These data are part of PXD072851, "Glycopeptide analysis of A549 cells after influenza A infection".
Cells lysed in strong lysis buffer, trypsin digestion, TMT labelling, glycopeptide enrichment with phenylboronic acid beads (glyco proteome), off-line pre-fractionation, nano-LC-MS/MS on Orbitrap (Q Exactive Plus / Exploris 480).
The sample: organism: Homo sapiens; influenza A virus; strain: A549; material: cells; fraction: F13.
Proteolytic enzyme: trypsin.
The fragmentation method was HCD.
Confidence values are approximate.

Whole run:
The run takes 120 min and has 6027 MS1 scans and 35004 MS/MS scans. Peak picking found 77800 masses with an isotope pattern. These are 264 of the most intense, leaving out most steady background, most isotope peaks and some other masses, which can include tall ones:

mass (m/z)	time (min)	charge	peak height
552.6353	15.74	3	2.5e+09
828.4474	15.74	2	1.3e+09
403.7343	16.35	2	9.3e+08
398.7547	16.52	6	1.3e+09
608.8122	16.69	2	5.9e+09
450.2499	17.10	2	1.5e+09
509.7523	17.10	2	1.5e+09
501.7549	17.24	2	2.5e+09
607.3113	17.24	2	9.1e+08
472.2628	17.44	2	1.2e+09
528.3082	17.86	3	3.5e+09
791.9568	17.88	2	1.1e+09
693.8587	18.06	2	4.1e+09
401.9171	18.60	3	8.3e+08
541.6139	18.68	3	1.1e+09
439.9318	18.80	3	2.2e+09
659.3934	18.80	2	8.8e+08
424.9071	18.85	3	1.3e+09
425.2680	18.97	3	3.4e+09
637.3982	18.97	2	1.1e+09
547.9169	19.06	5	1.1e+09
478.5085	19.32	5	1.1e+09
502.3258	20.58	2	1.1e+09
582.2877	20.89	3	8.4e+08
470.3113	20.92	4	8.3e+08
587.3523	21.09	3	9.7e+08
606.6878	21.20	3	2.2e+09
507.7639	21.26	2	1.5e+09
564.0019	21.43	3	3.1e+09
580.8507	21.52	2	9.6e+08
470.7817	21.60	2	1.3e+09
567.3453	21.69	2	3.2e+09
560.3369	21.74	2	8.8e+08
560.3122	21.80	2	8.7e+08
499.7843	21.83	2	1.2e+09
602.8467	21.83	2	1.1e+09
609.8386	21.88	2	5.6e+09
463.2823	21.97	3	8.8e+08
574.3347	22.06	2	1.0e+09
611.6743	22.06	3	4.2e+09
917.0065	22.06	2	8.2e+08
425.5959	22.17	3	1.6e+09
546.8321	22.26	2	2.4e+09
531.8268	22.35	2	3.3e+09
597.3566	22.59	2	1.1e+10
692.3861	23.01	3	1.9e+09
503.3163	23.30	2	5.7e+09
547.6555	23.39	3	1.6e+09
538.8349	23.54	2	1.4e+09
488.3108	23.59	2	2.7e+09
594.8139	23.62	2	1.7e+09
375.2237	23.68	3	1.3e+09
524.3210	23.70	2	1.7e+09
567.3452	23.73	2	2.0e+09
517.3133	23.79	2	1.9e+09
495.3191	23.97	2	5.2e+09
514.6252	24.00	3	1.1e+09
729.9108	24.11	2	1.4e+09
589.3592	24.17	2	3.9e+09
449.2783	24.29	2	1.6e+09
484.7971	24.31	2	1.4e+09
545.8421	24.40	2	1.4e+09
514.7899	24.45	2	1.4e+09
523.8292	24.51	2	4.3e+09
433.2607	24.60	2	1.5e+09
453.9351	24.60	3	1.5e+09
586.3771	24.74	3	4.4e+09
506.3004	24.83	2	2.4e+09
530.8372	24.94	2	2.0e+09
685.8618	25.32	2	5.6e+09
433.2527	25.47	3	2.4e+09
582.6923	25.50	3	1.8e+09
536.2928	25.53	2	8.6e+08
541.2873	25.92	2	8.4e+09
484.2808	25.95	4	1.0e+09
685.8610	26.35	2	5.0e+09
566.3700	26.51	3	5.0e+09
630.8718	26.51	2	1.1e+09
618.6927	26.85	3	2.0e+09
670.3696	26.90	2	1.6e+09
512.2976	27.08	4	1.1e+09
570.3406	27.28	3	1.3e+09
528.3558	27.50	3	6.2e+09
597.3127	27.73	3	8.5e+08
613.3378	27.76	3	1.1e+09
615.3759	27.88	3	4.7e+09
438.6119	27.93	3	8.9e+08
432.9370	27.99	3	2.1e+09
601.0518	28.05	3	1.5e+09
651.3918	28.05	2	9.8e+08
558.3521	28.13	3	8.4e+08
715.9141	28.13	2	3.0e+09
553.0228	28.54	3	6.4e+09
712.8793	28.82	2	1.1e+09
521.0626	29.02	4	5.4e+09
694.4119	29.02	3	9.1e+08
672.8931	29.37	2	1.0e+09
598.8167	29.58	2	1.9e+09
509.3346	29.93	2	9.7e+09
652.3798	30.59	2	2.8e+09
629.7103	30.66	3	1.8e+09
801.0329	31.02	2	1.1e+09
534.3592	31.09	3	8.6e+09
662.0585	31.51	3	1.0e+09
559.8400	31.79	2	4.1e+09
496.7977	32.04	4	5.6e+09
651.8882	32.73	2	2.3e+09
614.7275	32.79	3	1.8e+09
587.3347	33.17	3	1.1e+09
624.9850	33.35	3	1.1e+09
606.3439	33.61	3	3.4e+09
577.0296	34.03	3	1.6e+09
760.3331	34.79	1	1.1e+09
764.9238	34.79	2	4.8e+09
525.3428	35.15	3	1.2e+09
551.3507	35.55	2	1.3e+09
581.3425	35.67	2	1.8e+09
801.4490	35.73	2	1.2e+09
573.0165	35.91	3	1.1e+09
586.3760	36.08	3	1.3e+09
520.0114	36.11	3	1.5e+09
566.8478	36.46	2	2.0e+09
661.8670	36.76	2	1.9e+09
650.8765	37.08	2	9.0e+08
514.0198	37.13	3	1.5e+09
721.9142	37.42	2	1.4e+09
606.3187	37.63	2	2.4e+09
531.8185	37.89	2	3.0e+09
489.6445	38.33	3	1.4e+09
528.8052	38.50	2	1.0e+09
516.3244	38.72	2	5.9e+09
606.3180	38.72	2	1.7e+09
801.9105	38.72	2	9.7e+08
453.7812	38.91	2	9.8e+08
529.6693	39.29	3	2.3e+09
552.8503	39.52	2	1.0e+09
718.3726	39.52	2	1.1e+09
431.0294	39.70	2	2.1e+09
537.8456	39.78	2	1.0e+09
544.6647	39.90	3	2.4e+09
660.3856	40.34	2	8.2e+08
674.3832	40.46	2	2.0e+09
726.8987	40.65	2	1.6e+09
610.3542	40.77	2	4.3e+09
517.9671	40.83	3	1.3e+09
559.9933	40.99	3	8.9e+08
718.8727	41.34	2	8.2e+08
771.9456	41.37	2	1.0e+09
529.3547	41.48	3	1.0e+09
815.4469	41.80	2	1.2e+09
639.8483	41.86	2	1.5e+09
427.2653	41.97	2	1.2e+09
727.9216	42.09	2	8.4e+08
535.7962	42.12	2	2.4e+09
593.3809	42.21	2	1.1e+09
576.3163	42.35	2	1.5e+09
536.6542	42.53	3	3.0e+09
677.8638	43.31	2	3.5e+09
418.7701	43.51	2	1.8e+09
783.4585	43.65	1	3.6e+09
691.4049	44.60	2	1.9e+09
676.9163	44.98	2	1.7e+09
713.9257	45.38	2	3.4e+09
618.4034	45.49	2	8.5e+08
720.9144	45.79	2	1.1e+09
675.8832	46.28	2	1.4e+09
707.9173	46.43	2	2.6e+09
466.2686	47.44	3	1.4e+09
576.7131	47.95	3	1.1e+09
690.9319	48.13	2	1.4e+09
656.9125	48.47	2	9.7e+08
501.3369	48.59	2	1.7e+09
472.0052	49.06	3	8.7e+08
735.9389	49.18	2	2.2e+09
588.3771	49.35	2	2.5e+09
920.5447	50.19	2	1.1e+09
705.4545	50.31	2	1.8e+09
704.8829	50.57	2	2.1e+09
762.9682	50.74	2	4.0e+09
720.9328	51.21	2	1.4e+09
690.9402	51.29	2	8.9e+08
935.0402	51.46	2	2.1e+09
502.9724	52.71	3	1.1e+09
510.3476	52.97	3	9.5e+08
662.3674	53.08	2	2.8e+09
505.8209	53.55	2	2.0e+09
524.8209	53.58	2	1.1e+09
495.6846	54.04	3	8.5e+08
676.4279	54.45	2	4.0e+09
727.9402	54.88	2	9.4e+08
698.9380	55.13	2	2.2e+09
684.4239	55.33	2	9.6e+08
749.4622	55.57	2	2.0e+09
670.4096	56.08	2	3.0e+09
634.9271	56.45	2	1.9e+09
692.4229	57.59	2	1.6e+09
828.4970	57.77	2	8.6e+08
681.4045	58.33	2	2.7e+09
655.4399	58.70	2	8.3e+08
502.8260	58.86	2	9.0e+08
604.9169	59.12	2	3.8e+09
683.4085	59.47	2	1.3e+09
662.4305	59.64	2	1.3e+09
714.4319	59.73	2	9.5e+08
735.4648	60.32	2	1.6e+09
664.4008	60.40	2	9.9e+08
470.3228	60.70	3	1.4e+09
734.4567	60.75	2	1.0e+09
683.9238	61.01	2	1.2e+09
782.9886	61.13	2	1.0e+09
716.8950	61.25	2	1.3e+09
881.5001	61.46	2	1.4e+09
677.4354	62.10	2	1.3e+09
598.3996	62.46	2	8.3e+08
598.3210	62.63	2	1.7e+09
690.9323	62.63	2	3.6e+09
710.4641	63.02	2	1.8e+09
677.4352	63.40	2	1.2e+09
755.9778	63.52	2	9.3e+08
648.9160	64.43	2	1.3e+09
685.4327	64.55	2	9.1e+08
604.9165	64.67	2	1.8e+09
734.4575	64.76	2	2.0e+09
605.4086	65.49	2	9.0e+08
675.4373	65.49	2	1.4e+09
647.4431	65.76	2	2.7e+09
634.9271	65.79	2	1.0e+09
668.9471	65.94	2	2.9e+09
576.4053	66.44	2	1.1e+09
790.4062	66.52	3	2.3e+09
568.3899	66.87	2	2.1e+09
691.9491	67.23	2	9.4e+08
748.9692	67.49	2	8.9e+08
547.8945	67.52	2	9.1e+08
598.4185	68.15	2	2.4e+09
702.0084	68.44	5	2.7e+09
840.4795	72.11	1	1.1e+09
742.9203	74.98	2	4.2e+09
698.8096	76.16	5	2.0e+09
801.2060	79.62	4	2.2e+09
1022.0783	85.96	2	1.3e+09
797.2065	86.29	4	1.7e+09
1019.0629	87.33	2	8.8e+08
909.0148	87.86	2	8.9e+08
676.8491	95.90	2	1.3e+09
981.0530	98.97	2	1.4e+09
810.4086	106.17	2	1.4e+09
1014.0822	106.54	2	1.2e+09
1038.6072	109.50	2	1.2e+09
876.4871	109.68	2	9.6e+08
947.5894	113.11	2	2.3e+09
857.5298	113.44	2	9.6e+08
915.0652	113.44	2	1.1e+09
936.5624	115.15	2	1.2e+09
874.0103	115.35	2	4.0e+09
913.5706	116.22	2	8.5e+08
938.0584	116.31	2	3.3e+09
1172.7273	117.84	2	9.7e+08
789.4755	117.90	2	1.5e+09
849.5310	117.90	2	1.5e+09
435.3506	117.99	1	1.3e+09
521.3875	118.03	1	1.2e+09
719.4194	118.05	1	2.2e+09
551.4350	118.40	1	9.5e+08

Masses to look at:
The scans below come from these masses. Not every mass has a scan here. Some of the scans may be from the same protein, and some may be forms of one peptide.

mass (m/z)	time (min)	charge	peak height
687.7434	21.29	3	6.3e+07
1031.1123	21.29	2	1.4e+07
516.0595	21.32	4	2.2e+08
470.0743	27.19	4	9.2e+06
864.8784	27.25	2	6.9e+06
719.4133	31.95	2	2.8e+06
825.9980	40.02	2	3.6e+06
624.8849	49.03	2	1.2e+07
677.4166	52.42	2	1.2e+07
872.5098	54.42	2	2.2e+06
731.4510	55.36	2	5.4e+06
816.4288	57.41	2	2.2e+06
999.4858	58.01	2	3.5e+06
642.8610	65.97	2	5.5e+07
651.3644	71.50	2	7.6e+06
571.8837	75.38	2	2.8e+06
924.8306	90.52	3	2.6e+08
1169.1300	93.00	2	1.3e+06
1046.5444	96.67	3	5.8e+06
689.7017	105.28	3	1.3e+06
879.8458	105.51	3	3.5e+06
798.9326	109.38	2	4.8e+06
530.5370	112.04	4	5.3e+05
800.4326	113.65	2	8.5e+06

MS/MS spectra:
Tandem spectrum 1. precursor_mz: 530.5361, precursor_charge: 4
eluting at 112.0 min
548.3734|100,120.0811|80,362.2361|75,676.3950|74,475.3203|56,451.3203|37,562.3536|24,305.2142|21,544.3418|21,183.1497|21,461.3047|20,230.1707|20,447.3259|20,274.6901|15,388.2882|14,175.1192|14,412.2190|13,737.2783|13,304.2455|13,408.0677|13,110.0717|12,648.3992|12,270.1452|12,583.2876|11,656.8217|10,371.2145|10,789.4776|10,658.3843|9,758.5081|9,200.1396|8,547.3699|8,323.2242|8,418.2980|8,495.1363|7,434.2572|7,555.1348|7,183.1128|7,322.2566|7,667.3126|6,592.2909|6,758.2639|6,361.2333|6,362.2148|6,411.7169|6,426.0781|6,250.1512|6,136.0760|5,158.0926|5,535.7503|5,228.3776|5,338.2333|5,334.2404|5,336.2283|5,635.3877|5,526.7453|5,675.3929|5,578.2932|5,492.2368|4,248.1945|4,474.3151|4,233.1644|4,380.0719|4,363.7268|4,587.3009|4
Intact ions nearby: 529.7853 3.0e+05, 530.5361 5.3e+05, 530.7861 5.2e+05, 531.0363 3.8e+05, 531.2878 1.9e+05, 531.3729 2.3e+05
First choice: no confident match

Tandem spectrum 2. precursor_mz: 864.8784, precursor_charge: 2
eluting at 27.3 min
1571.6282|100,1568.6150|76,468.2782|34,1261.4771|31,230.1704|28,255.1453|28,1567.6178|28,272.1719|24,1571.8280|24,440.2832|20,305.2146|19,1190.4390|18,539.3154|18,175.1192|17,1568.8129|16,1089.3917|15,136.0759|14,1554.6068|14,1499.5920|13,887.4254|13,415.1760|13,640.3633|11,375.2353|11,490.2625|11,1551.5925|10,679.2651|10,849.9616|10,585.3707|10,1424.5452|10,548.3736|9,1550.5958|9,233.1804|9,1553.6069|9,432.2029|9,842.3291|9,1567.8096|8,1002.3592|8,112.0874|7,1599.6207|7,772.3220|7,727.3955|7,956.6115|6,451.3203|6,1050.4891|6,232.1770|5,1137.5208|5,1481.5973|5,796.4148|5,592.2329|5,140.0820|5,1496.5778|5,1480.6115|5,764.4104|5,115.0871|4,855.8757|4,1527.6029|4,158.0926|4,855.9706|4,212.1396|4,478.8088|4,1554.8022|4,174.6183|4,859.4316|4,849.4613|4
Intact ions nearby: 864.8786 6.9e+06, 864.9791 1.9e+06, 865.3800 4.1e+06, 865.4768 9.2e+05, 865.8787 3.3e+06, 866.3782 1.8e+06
First choice: [TMTpro]-YATSC[Carbamidomethyl]YSC[Carbamidomethyl]C[Carbamidomethyl]PR
Assignment confidence: 0.99
Also possible: nothing close
Protein: Bifunctional coenzyme A synthase (COASY, Q13057)
Matched peaks:
112.0874: imm(R-NH3)
136.0759: imm(Y)
158.0926: y1-NH3
175.1192: y1
255.1453: y2-NH3
272.1719: y2
305.2146: intact tag
415.1760: y3-NH3
432.2029: y3
440.2832: a1
468.2782: b1
539.3154: b2
592.2329: y4
640.3633: b3
679.2651: y5
727.3955: b4
842.3291: y6
855.8757: precursor-H2O(2+)
859.4316: a5
887.4254: b5
1002.3592: y7
1050.4891: b6
1089.3917: y8
1137.5208: b7
1190.4390: y9
1261.4771: y10

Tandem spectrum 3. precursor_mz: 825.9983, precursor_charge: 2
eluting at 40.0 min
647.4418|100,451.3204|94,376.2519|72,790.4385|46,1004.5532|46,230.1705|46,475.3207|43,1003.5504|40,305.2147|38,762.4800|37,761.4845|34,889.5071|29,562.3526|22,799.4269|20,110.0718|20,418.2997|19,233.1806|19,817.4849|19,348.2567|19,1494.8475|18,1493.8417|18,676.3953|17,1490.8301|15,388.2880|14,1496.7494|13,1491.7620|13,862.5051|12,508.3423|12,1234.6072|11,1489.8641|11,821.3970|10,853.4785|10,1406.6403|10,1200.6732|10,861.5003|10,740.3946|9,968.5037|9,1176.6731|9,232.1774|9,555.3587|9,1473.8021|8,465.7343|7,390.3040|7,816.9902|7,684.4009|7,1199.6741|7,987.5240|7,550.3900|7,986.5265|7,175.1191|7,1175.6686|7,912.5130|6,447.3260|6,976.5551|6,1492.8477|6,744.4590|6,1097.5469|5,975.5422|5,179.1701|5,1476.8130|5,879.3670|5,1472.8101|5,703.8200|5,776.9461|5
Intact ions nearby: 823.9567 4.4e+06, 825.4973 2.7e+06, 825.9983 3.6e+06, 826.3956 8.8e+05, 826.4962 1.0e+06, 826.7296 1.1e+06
First choice: [TMTpro]-AVSNNVNPVK[TMTpro] selected as M+1
Assignment confidence: 0.99
Also possible: nothing close
Protein: Bromodomain adjacent to zinc finger domain protein 2B (BAZ2B, Q9UIF8)
Matched peaks:
305.2147: intact tag
348.2567: a1
376.2519: b1
447.3260: a2
451.3204: y1
475.3207: b2
550.3900: y2
562.3526: b3
647.4418: y3
676.3953: b4
744.4590: y4-NH3
761.4845: y4
790.4385: b5
816.9902: precursor-NH3(2+)
817.4849: precursor-NH3(2+) iso1
889.5071: b6
986.5265: b7-NH3
987.5240: b7-NH3 iso1
1003.5504: b7
1004.5532: b7 iso1
1175.6686: y8
1176.6731: y8 iso1
1199.6741: b9
1200.6732: b9 iso1

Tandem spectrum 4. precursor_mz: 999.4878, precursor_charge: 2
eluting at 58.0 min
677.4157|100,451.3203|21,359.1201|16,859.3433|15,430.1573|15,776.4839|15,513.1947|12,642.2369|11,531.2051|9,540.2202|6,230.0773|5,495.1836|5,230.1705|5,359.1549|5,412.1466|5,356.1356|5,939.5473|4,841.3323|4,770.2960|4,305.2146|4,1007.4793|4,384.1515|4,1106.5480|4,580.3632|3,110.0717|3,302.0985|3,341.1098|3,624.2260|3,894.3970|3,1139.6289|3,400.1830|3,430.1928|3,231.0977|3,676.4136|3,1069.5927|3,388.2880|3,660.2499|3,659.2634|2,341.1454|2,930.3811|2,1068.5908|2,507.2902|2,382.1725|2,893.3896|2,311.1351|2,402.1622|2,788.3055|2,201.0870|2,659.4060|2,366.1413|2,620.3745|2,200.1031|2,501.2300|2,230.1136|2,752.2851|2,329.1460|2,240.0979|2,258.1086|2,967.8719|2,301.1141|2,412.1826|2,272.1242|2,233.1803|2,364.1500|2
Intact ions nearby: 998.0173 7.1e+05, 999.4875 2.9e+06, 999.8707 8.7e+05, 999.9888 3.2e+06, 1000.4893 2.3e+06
First choice: [Acetyl]-SGDGATEQAAEYVPEK[TMTpro]
Assignment confidence: 0.99
Also possible: nothing close
Protein: Cleavage stimulation factor subunit 3 (CSTF3, Q12996)
Matched peaks:
200.1031: int QA
201.0870: int AE
230.0773: int GDG
230.1136: int GAT
231.0977: int TE
240.0979: int EQ-H2O
258.1086: int EQ
272.1242: int AAE
301.1141: int GDGA
302.0985: b3
305.2146: intact tag
311.1351: int EQA-H2O
329.1460: int EQA
341.1098: b4-H2O
341.1454: int TEQ-H2O
359.1201: b4
359.1549: int TEQ
364.1500: int AEY
400.1830: int EQAA
402.1622: a5
412.1466: b5-H2O
430.1573: b5
430.1928: int ATEQ
451.3203: y1
513.1947: b6-H2O
531.2051: b6
580.3632: y2
642.2369: b7-H2O
659.4060: y3-H2O
660.2499: b7
677.4157: y3
770.2960: b8-H2O
776.4839: y4
788.3055: b8
841.3323: b9-H2O
859.3433: b9
930.3811: b10
939.5473: y5
1068.5908: y6
1069.5927: y6 iso1
1139.6289: y7

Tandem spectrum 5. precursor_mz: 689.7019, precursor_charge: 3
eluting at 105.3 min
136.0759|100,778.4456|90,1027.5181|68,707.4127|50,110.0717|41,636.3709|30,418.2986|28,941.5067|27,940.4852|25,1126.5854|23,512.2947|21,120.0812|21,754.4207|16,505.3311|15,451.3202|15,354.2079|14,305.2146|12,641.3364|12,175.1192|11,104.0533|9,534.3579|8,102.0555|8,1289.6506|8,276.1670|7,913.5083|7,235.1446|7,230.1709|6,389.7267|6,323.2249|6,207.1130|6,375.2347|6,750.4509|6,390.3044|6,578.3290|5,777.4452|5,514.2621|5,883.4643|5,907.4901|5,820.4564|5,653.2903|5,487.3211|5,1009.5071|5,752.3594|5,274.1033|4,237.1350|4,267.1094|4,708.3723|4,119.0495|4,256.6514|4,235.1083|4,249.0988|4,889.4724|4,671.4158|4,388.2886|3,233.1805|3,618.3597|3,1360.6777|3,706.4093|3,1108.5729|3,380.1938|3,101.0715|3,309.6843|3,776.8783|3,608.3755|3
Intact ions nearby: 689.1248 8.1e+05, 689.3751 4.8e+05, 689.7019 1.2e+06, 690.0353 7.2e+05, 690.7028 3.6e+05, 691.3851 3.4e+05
First choice: [TMTpro]-ISMAAYVSGELEHVTR
Assignment confidence: 0.99
Also possible: nothing close
Protein: ATP-dependent 6-phosphofructokinase, liver type (PFKL, P17858)
Matched peaks:
102.0555: imm(E)
104.0533: imm(M)
110.0717: imm(H)
136.0759: imm(Y)
175.1192: y1
207.1130: int AY-CO
235.1083: int AY
237.1350: int HV
249.0988: int EH-H2O
256.6514: y4(2+)
267.1094: int EH
274.1033: int SGE
276.1670: y2
305.2146: intact tag
375.2347: y3
380.1938: int LEH
390.3044: a1
418.2986: b1
487.3211: b2-H2O
505.3311: b2
512.2947: y4
514.2621: y9(2+)
608.3755: a3
618.3597: b3-H2O
636.3709: b3
641.3364: y5
707.4127: b4
750.4509: a5
754.4207: y6
778.4456: b5
883.4643: y7
913.5083: a6
940.4852: y8
941.5067: b6
1009.5071: y9-H2O
1027.5181: y9
1108.5729: y10-H2O
1126.5854: y10
1289.6506: y11
1360.6777: y12

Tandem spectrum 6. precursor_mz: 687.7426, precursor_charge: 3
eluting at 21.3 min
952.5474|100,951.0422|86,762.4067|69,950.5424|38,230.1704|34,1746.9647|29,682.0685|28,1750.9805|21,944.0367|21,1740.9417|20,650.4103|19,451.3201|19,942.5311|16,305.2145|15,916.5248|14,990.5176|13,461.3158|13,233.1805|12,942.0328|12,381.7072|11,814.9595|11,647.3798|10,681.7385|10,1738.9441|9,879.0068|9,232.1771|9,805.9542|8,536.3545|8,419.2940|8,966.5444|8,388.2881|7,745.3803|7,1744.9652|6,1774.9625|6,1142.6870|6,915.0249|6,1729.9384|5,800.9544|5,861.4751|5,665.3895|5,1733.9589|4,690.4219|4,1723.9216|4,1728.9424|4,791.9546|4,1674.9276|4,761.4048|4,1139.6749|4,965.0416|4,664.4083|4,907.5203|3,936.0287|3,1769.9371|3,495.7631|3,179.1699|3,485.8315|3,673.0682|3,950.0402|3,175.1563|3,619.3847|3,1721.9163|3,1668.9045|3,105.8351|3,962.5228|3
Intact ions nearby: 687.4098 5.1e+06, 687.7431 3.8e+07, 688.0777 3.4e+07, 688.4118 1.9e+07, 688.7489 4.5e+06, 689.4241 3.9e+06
First choice: [TMTpro]-RGEDVETSK[TMTpro]K[TMTpro]
Assignment confidence: 0.99
Also possible: nothing close
Protein: Endothelial differentiation-related factor 1 (EDF1, O60869)
Matched peaks:
305.2145: intact tag
381.7072: b4(2+)
451.3201: y1
461.3158: b1
485.8315: y3(2+)
495.7631: b6(2+)
536.3545: y4(2+)
619.3847: a3
647.3798: b3
650.4103: y6(2+)
681.7385: precursor-H2O(3+)
682.0685: precursor-NH3(3+)
745.3803: b4-NH3
762.4067: b4
791.9546: y9-H2O(2+)
800.9544: y9(2+)
805.9542: b9(2+)
861.4751: b5
962.5228: a6
990.5176: b6

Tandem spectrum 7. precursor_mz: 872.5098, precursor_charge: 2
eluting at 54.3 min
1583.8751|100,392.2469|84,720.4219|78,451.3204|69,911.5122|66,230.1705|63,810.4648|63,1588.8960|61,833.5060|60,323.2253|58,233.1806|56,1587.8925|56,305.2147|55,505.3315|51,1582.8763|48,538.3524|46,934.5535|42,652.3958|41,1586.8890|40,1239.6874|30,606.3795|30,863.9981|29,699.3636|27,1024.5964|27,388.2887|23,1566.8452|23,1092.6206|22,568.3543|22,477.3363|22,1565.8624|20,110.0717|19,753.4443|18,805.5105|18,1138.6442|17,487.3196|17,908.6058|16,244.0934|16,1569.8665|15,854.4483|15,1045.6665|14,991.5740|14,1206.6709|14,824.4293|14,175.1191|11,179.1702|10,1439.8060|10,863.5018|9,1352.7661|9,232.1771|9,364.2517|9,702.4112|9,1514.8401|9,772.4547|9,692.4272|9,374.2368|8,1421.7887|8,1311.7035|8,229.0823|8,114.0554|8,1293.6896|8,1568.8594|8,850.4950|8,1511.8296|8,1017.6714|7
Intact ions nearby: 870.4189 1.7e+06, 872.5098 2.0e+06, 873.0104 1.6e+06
First choice: [TMTpro]-SITNLTGTNSK[TMTpro]
Assignment confidence: 0.99
Also possible: nothing close
Protein: Ras and EF-hand domain-containing protein (RASEF, Q8IZ41)
Matched peaks:
305.2147: intact tag
364.2517: a1
392.2469: b1
451.3204: y1
477.3363: a2
487.3196: b2-H2O
505.3315: b2
538.3524: y2
606.3795: b3
652.3958: y3
692.4272: a4
702.4112: b4-H2O
720.4219: b4
753.4443: y4
805.5105: a5
810.4648: y5
833.5060: b5
863.5018: precursor-H2O(2+)
863.9981: precursor-NH3(2+)
911.5122: y6
934.5535: b6
991.5740: b7
1024.5964: y7
1092.6206: b8
1138.6442: y8
1206.6709: b9
1239.6874: y9
1293.6896: b10
1352.7661: y10

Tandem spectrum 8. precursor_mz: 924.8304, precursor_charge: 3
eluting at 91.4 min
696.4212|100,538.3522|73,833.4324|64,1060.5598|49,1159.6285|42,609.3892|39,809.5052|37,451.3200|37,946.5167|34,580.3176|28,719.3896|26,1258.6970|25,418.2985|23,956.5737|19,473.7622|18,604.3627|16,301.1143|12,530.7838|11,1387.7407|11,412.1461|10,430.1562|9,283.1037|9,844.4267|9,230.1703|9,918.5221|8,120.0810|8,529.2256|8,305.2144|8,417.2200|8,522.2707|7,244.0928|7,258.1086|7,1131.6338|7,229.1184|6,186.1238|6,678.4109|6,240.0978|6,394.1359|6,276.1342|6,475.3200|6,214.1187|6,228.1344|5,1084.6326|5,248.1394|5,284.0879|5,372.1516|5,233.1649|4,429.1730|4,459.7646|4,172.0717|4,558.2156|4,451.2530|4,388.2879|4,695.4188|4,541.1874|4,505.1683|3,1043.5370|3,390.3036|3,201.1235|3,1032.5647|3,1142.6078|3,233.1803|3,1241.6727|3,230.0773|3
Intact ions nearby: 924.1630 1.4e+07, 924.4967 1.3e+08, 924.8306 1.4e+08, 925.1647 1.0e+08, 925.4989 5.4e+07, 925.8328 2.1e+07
First choice: unassigned

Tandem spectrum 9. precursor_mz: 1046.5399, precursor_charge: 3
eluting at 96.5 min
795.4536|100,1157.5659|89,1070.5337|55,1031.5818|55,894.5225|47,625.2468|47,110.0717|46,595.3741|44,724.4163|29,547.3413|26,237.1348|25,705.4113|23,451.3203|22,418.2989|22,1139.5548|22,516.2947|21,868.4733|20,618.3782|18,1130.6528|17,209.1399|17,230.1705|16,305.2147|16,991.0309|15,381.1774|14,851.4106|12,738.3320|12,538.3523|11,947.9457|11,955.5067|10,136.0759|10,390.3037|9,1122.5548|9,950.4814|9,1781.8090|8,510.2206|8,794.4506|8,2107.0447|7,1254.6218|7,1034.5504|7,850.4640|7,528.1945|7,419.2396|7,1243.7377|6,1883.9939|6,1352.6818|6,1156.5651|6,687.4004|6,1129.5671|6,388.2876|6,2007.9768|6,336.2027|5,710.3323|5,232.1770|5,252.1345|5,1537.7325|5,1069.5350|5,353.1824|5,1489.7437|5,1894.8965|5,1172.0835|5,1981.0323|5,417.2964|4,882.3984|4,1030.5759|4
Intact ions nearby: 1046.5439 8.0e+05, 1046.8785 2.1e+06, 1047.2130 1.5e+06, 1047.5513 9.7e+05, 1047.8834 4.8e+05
First choice: [TMTpro]-LEASYSDSPPGEEDLLVHVAEGSK[TMTpro]
Assignment confidence: 0.99
Also possible: nothing close
Protein: Autophagy-related protein 9A (ATG9A, Q7Z3C6)
Matched peaks:
110.0717: imm(H)
136.0759: imm(Y)
209.1399: int VH-CO
237.1348: int VH
252.1345: int PPG
305.2147: intact tag
336.2027: int VHV
381.1774: int PPGE
390.3037: a1
418.2989: b1
451.3203: y1
510.2206: int PPGEE
516.2947: y7(2+)
528.1945: int PGEED
538.3523: y2
547.3413: b2
595.3741: y3
618.3782: b3
625.2468: int PPGEED
687.4004: b4-H2O
705.4113: b4
724.4163: y4
795.4536: y5
850.4640: b5-H2O
868.4733: b5
894.5225: y6
955.5067: b6
991.0309: y16(2+)
1031.5818: y7
1034.5504: y17(2+)
1070.5337: b7
1122.5548: b18(2+)
1129.5671: a8
1130.6528: y8
1139.5548: b8-H2O
1157.5659: b8
1172.0835: b19(2+)
1243.7377: y9
1254.6218: b9
1537.7325: b12
1781.8090: b14
1883.9939: y15
1894.8965: b15
2007.9768: b16
2107.0447: b17

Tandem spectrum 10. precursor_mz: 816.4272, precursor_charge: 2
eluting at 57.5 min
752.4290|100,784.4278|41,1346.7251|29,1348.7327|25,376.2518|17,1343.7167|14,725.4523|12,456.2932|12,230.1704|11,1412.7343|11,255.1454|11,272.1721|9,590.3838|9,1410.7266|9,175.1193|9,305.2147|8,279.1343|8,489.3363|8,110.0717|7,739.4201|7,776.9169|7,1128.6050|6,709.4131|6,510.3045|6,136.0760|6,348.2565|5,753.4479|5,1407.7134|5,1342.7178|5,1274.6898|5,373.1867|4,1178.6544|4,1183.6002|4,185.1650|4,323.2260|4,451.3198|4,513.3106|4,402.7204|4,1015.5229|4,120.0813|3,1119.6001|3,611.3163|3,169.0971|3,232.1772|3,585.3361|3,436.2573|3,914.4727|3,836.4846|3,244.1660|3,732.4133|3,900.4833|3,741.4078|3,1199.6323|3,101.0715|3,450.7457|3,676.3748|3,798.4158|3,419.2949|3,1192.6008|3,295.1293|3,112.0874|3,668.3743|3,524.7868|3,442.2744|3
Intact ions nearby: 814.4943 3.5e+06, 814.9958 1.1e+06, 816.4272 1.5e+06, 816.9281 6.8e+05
First choice: [TMTpro]-ALTYM[Oxidation]M[Oxidation]EALPR
Assignment confidence: 0.99
Also possible: nothing close
Protein: E3 ubiquitin-protein ligase TRIP12 (TRIP12, Q14669)
Matched peaks:
112.0874: imm(R-NH3)
136.0760: imm(Y)
175.1193: y1
255.1454: y2-NH3
272.1721: y2
305.2147: intact tag
348.2565: a1
376.2518: b1
456.2932: y4
489.3363: b2
585.3361: y5
590.3838: b3
668.3743: y6-CH4SO
725.4523: a4
753.4479: b4
784.4278: precursor-CH4SO(2+)
836.4846: b5-CH4SO
900.4833: b5
1183.6002: b8-CH4SO
1192.6008: y10-CH4SO

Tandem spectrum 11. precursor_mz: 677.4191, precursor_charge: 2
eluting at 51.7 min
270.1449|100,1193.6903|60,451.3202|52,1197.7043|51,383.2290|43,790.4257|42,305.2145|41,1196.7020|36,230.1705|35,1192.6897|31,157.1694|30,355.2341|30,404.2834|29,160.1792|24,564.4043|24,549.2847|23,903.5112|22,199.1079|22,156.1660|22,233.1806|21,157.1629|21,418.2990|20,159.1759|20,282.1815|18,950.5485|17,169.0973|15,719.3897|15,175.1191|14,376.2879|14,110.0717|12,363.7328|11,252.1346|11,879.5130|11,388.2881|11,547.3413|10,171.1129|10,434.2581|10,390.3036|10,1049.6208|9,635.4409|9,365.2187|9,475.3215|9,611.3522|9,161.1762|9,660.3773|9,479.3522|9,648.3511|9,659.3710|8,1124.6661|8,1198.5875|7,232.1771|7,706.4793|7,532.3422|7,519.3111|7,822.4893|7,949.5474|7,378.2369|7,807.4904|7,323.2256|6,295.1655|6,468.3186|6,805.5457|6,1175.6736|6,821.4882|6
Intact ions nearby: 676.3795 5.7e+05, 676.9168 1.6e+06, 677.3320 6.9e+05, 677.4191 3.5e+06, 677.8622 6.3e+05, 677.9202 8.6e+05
First choice: [TMTpro]-EDVAALK[TMTpro]
Assignment confidence: 0.95
Also possible: nothing close
Protein: Ras and EF-hand domain-containing protein (RASEF, Q8IZ41)
Matched peaks:
305.2145: intact tag
434.2581: b1
451.3202: y1
549.2847: b2
564.4043: y2
635.4409: y3
648.3511: b3
706.4793: y4
719.3897: b4
790.4257: b5
805.5457: y5
903.5112: b6

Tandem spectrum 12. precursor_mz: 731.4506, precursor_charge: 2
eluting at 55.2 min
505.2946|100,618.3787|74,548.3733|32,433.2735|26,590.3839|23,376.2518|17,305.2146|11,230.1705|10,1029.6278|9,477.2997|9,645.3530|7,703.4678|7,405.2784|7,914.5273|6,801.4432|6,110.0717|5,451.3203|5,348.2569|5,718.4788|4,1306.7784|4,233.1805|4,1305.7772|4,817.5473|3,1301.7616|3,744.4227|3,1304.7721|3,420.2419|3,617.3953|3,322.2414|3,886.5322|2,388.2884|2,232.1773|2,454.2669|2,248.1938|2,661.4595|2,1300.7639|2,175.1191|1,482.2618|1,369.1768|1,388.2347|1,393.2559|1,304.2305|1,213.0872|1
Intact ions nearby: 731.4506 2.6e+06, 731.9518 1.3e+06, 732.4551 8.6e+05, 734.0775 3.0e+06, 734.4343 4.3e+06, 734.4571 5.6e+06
First choice: no peptide assigned

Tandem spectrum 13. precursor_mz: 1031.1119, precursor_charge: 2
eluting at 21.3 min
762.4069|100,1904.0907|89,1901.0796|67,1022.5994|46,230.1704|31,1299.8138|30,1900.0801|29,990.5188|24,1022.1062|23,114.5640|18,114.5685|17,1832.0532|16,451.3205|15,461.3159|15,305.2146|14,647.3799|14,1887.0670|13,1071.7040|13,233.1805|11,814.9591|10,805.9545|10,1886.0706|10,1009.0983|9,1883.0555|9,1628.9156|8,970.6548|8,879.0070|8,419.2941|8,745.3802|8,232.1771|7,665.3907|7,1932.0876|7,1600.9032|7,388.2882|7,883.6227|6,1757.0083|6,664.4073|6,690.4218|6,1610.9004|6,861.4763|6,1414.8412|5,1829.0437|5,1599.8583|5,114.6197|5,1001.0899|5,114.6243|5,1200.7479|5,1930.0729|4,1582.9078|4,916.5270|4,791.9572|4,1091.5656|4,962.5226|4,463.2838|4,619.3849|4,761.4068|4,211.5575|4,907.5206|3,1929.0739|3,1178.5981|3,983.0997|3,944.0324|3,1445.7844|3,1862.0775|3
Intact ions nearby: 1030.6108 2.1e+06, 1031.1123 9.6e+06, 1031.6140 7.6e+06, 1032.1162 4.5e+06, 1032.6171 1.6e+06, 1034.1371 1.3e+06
Same neutral mass as scan 6, at another charge and at about the same time. Recurring here: scan 6's b1, b3, b4, b5, b6, b9(2+) and y1.
First choice: [TMTpro]-RGEDVETSK[TMTpro]K[TMTpro]
Assignment confidence: 0.99
Also possible: nothing close
Protein: Endothelial differentiation-related factor 1 (EDF1, O60869)
Matched peaks:
305.2146: intact tag
451.3205: y1
461.3159: b1
619.3849: a3
647.3799: b3
745.3802: b4-NH3
762.4069: b4
791.9572: y9-H2O(2+)
805.9545: b9(2+)
861.4763: b5
883.6227: y2
962.5226: a6
970.6548: y3
990.5188: b6
1022.1062: precursor-H2O(2+)
1022.5994: precursor-NH3(2+)
1071.7040: y4
1091.5656: b7
1178.5981: b8
1200.7479: y5
1299.8138: y6
1414.8412: y7
1582.9078: y9-H2O
1600.9032: y9
1610.9004: b9

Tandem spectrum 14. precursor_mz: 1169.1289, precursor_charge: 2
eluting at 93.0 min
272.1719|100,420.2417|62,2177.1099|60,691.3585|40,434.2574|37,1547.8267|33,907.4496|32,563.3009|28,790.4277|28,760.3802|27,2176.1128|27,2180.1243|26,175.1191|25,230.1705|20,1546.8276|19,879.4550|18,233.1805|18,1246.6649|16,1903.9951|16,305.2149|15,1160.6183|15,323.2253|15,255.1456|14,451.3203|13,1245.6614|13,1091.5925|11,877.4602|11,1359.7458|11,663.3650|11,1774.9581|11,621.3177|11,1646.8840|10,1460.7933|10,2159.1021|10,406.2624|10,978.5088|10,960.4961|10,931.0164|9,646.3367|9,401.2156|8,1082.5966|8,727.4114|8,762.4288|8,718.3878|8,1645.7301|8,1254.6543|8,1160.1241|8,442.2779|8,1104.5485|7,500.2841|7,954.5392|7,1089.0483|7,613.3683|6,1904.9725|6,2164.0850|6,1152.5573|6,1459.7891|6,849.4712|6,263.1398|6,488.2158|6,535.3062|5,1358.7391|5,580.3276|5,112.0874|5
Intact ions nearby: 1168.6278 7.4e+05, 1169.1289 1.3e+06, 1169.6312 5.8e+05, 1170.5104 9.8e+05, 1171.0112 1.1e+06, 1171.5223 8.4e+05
First choice: [TMTpro]-EEQVSTLYQNINLVEPR selected as M+1
Assignment confidence: 0.99
Also possible: nothing close
Protein: Ras and EF-hand domain-containing protein (RASEF, Q8IZ41)
Matched peaks:
112.0874: imm(R-NH3)
175.1191: y1
255.1456: y2-NH3
272.1719: y2
305.2149: intact tag
401.2156: y3
406.2624: a1
434.2574: b1
500.2841: y4
535.3062: a2
563.3009: b2
613.3683: y5
663.3650: a3
691.3585: b3
727.4114: y6
762.4288: a4
790.4277: b4
849.4712: a5
877.4602: b5
954.5392: y8
960.4961: b6-H2O
978.5088: b6
1082.5966: y9
1091.5925: b7
1160.1241: precursor-NH3(2+)
1160.6183: precursor-NH3(2+) iso1
1245.6614: y10
1246.6649: y10 iso1
1254.6543: b8
1358.7391: y11
1359.7458: y11 iso1
1459.7891: y12
1460.7933: y12 iso1
1546.8276: y13
1547.8267: y13 iso1

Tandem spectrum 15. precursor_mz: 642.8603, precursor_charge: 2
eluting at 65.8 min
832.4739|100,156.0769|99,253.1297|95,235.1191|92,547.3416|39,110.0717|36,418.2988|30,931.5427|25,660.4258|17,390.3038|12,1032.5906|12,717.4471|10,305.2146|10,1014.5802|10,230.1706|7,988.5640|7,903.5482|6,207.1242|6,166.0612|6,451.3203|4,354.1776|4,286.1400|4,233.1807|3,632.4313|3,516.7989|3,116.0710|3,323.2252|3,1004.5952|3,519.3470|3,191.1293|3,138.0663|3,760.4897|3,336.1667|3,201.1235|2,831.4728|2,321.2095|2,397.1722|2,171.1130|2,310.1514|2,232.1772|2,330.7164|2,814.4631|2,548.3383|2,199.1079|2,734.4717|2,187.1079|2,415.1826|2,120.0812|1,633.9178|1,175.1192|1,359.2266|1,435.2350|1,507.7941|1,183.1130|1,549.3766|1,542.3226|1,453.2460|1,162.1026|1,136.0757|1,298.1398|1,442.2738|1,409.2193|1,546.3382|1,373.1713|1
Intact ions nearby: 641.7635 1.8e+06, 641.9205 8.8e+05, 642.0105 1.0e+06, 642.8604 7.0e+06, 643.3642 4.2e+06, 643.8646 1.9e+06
First choice: [TMTpro]-IELGDVTPH
Assignment confidence: 0.99
Also possible: nothing close
Protein: N-alpha-acetyltransferase 50 (NAA50, Q9GZZ1)
Matched peaks:
110.0717: imm(H)
138.0663: y1-H2O
156.0769: y1
171.1130: int LG
183.1130: int VT-H2O
199.1079: int TP
201.1235: int VT
235.1191: y2-H2O
253.1297: y2
286.1400: int LGD
305.2146: intact tag
336.1667: y3-H2O
354.1776: y3
373.1713: int GDVT
390.3038: a1
415.1826: int ELGD
418.2988: b1
435.2350: y4-H2O
453.2460: y4
519.3470: a2
547.3416: b2
632.4313: a3
660.4258: b3
717.4471: b4
814.4631: b5-H2O
832.4739: b5
903.5482: a6
931.5427: b6
1004.5952: a7
1014.5802: b7-H2O
1032.5906: b7

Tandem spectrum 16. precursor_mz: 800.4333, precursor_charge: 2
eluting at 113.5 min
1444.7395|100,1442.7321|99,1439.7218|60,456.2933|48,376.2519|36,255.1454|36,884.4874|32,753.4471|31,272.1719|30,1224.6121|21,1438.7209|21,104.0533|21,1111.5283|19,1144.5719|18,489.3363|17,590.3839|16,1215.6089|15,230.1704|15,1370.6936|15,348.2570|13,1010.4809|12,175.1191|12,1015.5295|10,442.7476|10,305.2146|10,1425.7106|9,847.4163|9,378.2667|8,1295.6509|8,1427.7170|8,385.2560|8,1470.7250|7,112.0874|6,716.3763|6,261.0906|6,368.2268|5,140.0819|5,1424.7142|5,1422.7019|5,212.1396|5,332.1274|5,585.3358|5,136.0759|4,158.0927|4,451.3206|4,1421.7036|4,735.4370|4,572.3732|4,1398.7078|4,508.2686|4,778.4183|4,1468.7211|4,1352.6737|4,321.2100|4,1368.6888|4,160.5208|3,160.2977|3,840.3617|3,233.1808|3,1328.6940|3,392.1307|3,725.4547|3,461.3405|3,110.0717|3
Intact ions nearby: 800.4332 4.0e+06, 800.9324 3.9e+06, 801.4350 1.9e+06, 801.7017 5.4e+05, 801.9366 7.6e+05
Relative to scan 10, the neutral mass is about 31.99 Da lighter. Shared peaks include scan 10's b1, b2, b3, b4, y1, y2, y4 and y5.
First choice: [TMTpro]-ALTYMMEALPR
Assignment confidence: 0.99
Also possible: nothing close
Protein: E3 ubiquitin-protein ligase TRIP12 (TRIP12, Q14669)
Matched peaks:
104.0533: imm(M)
112.0874: imm(R-NH3)
136.0759: imm(Y)
158.0927: y1-NH3
175.1191: y1
255.1454: y2-NH3
261.0906: int ME
272.1719: y2
305.2146: intact tag
332.1274: int MEA
348.2570: a1
368.2268: y3-NH3
376.2519: b1
385.2560: y3
392.1307: int MME
456.2933: y4
461.3405: a2
489.3363: b2
572.3732: b3-H2O
585.3358: y5
590.3839: b3
716.3763: y6
725.4547: a4
735.4370: b4-H2O
753.4471: b4
847.4163: y7
884.4874: b5
1010.4809: y8
1015.5295: b6
1111.5283: y9
1144.5719: b7
1215.6089: b8
1224.6121: y10
1328.6940: b9

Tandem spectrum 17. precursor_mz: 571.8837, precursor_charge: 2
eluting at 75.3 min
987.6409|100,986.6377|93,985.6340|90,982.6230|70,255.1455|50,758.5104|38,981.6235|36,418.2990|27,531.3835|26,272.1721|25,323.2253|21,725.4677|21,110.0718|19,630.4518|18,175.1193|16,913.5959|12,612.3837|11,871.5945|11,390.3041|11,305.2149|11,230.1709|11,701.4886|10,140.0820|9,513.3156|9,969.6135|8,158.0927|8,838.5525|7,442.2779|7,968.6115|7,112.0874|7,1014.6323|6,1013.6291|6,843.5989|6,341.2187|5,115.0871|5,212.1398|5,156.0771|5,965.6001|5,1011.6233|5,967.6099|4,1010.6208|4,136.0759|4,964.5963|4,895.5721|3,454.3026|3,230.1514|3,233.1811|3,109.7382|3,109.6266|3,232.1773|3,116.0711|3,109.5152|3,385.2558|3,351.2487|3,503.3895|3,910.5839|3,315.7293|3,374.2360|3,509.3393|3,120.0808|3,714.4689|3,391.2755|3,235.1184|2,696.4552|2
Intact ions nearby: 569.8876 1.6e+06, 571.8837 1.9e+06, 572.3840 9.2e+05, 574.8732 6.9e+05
First choice: [TMTpro]-LIVAGLPR
Assignment confidence: 0.99
Also possible: nothing close
Protein: Neogenin (NEO1, Q92859)
Matched peaks:
112.0874: imm(R-NH3)
158.0927: y1-NH3
175.1193: y1
255.1455: y2-NH3
272.1721: y2
305.2149: intact tag
341.2187: int IVAG
385.2558: y3
390.3041: a1
418.2990: b1
442.2779: y4
503.3895: a2
513.3156: y5
531.3835: b2
612.3837: y6
630.4518: b3
701.4886: b4
725.4677: y7
758.5104: b5
843.5989: a6
871.5945: b6

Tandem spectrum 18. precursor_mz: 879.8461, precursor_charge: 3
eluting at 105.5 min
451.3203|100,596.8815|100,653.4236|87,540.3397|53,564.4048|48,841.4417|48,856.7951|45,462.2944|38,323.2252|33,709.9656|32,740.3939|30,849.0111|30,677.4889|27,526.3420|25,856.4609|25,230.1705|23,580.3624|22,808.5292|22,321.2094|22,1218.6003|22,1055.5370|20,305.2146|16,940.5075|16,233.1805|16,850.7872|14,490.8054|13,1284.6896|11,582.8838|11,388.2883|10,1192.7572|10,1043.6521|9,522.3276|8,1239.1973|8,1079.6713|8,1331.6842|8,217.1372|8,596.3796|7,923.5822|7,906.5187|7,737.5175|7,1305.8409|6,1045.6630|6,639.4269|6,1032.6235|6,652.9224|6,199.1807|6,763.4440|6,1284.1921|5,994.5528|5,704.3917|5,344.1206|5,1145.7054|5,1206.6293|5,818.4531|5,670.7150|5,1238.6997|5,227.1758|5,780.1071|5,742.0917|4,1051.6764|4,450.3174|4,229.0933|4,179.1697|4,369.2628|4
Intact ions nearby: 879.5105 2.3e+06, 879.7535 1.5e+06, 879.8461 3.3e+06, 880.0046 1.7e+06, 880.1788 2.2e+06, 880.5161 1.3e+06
First choice: [TMTpro]-K[TMTpro]ADGVLLLYDVTC[Carbamidomethyl]EK[TMTpro] selected as M+1
Assignment confidence: 0.99
Also possible: nothing close
Protein: Ras and EF-hand domain-containing protein (RASEF, Q8IZ41)
Matched peaks:
199.1807: int LL-CO
227.1758: int LL
305.2146: intact tag
369.2628: b1(2+)
451.3203: y1
462.2944: b3(2+)
490.8054: b4(2+)
540.3397: b5(2+)
580.3624: y2
596.8815: b6(2+)
653.4236: b7(2+)
709.9656: b8(2+)
737.5175: b1
740.3939: y3
841.4417: y4
849.0111: b10(2+)
923.5822: b3
940.5075: y5
1051.6764: a5
1055.5370: y6
1079.6713: b5
1192.7572: b6
1218.6003: y7
1305.8409: b7
1331.6842: y8

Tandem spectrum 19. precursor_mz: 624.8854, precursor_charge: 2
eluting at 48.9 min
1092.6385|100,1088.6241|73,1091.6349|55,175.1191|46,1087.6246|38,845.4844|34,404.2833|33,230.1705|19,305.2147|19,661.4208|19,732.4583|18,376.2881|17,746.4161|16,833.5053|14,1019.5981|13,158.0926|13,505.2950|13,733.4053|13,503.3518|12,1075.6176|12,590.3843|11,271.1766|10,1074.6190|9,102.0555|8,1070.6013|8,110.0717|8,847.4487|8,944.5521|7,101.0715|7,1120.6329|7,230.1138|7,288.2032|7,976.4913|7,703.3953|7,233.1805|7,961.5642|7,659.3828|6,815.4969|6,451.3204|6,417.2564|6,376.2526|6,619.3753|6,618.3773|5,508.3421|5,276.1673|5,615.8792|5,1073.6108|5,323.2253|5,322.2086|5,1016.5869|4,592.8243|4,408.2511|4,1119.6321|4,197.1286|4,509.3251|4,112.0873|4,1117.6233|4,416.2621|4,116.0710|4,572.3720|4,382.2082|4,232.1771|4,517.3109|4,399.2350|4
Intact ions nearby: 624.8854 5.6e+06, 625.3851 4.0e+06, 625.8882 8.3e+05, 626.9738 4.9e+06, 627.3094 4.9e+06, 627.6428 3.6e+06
First choice: [TMTpro]-VVSAATQLR
Assignment confidence: 0.99
Also possible: nothing close
Protein: Reticulon-2 (RTN2, O75298)
Matched peaks:
101.0715: imm(Q)
112.0873: imm(R-NH3)
158.0926: y1-NH3
175.1191: y1
230.1138: int SAA
271.1766: y2-NH3
288.2032: y2
305.2147: intact tag
376.2881: a1
399.2350: y3-NH3
404.2833: b1
416.2621: y3
503.3518: b2
517.3109: y4
572.3720: b3-H2O
590.3843: b3
615.8792: precursor-H2O(2+)
659.3828: y6
661.4208: b4
732.4583: b5
746.4161: y7
815.4969: b6-H2O
833.5053: b6
845.4844: y8
961.5642: b7

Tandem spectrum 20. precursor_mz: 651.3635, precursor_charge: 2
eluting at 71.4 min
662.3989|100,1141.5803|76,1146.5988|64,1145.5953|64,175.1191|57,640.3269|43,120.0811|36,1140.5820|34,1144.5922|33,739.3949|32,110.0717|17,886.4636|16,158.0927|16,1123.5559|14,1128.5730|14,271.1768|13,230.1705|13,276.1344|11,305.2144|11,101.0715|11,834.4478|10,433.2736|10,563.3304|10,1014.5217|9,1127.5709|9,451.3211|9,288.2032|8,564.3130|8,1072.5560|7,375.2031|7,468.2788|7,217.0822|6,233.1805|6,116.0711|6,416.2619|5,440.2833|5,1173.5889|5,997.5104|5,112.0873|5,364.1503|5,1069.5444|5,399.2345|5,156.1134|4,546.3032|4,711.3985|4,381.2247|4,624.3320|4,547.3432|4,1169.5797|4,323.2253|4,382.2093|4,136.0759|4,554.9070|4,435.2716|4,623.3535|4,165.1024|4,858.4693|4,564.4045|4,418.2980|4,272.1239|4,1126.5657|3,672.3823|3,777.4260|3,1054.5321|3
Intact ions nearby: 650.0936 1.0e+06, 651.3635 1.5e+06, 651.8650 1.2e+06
First choice: [TMTpro]-YGDVFQIR
Assignment confidence: 0.99
Also possible: nothing close
Protein: Cytochrome P450 1B1 (CYP1B1, Q16678)
Matched peaks:
101.0715: imm(Q)
112.0873: imm(R-NH3)
120.0811: imm(F)
136.0759: imm(Y)
158.0927: y1-NH3
175.1191: y1
271.1768: y2-NH3
272.1239: int GDV
276.1344: int FQ
288.2032: y2
305.2144: intact tag
375.2031: int VFQ
399.2345: y3-NH3
416.2619: y3
440.2833: a1
468.2788: b1
546.3032: y4-NH3
563.3304: y4
640.3269: b3
662.3989: y5
711.3985: a4
739.3949: b4
777.4260: y6
834.4478: y7
858.4693: a5
886.4636: b5
1014.5217: b6

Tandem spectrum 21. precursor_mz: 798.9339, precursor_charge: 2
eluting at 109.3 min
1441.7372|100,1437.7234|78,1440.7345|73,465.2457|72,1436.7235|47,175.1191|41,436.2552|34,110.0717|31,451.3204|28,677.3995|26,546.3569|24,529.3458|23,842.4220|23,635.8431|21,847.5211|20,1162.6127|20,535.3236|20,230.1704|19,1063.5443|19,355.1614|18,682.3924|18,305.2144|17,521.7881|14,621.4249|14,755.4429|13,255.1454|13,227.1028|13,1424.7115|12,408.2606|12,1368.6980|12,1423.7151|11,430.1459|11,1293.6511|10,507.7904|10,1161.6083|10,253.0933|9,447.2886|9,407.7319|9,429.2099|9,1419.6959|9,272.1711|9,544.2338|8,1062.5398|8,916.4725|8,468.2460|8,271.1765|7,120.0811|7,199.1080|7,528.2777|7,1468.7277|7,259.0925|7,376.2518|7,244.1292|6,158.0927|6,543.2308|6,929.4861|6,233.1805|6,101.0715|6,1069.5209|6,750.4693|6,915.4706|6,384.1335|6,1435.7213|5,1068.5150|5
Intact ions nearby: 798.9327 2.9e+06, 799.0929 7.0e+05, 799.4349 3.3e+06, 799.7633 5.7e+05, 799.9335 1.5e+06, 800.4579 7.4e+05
First choice: [TMTpro]-MVFC[Carbamidomethyl]PEQLLR
Assignment confidence: 0.99
Also possible: nothing close
Protein: Autophagy-related protein 9A (ATG9A, Q7Z3C6)
Matched peaks:
101.0715: imm(Q)
120.0811: imm(F)
158.0927: y1-NH3
175.1191: y1
271.1765: y2-NH3
305.2144: intact tag
355.1614: int PEQ
408.2606: a1
436.2552: b1
468.2460: int PEQL
529.3458: y4
535.3236: b2
682.3924: b3
755.4429: y6
842.4220: b4
915.4706: y7
1062.5398: y8
1068.5150: b6
1069.5209: b6 iso1
1161.6083: y9

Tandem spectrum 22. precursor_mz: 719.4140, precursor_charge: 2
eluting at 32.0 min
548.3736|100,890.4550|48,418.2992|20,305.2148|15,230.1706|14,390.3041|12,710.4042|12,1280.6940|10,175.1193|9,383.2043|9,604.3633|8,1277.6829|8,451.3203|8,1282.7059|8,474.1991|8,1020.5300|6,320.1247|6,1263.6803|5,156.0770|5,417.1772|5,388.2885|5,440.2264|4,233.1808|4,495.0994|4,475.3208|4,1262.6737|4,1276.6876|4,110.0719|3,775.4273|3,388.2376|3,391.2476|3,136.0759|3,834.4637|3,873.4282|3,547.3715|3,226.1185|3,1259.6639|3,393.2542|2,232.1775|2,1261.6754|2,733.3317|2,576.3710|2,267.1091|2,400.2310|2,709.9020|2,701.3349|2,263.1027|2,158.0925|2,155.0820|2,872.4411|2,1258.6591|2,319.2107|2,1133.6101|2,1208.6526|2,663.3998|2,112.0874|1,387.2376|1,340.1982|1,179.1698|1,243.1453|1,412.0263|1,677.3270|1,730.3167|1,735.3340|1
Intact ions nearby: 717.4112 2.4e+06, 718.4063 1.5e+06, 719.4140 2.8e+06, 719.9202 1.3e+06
First choice: [TMTpro]-IGENGDPK[TMTpro]
Assignment confidence: 0.99
Also possible: nothing close
Protein: RWD domain-containing protein 4 (RWDD4, Q6NW29)
Matched peaks:
305.2148: intact tag
390.3041: a1
418.2992: b1
451.3203: y1
475.3208: b2
548.3736: y2
576.3710: a3
604.3633: b3
663.3998: y3
710.4042: precursor-H2O(2+)
775.4273: b5
834.4637: y5
872.4411: b6-H2O
873.4282: b6-NH3
890.4550: b6
1020.5300: y7

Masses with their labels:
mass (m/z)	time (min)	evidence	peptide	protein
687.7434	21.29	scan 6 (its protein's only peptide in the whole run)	[TMTpro]-RGEDVETSK[TMTpro]K[TMTpro]	EDF1 (rests on one peptide)
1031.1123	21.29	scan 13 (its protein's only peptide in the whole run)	[TMTpro]-RGEDVETSK[TMTpro]K[TMTpro]	EDF1 (rests on one peptide)
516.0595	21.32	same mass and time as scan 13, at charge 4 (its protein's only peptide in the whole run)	[TMTpro]-RGEDVETSK[TMTpro]K[TMTpro]	EDF1 (rests on one peptide)
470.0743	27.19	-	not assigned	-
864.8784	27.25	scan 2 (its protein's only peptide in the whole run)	[TMTpro]-YATSC[Carbamidomethyl]YSC[Carbamidomethyl]C[Carbamidomethyl]PR	COASY (rests on one peptide)
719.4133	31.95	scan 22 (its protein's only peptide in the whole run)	[TMTpro]-IGENGDPK[TMTpro]	RWDD4 (rests on one peptide)
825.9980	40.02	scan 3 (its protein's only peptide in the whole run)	[TMTpro]-AVSNNVNPVK[TMTpro] selected as M+1	BAZ2B (rests on one peptide)
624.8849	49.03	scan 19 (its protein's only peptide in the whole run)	[TMTpro]-VVSAATQLR	RTN2 (rests on one peptide)
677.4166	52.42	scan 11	[TMTpro]-EDVAALK[TMTpro]	RASEF
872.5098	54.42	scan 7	[TMTpro]-SITNLTGTNSK[TMTpro]	RASEF
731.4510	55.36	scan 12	not assigned	-
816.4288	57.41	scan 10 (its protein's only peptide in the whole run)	[TMTpro]-ALTYM[Oxidation]M[Oxidation]EALPR	TRIP12 (rests on one peptide)
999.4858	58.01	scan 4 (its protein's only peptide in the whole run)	[Acetyl]-SGDGATEQAAEYVPEK[TMTpro]	CSTF3 (rests on one peptide)
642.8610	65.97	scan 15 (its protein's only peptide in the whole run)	[TMTpro]-IELGDVTPH	NAA50 (rests on one peptide)
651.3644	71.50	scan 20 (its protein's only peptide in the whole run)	[TMTpro]-YGDVFQIR	CYP1B1 (rests on one peptide)
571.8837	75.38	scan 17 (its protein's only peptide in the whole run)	[TMTpro]-LIVAGLPR	NEO1 (rests on one peptide)
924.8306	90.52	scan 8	not assigned	-
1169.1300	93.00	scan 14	[TMTpro]-EEQVSTLYQNINLVEPR selected as M+1	RASEF
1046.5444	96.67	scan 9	[TMTpro]-LEASYSDSPPGEEDLLVHVAEGSK[TMTpro]	ATG9A
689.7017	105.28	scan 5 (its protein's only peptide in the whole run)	[TMTpro]-ISMAAYVSGELEHVTR	PFKL (rests on one peptide)
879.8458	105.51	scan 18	[TMTpro]-K[TMTpro]ADGVLLLYDVTC[Carbamidomethyl]EK[TMTpro] selected as M+1	RASEF
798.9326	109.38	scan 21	[TMTpro]-MVFC[Carbamidomethyl]PEQLLR	ATG9A
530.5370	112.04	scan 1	not assigned	-
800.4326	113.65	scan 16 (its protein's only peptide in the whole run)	[TMTpro]-ALTYMMEALPR	TRIP12 (rests on one peptide)

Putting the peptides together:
- Scans 7, 11, 14 and 18: 4 peptides of Ras and EF-hand domain-containing protein (RASEF, Q8IZ41). These scans cover residues 145-161, 267-273, 613-627 and 719-729 of its 740 residues.
- Scans 9 and 21: 2 peptides of Autophagy-related protein 9A (ATG9A, Q7Z3C6). These scans cover residues 11-34 and 430-439 of its 839 residues.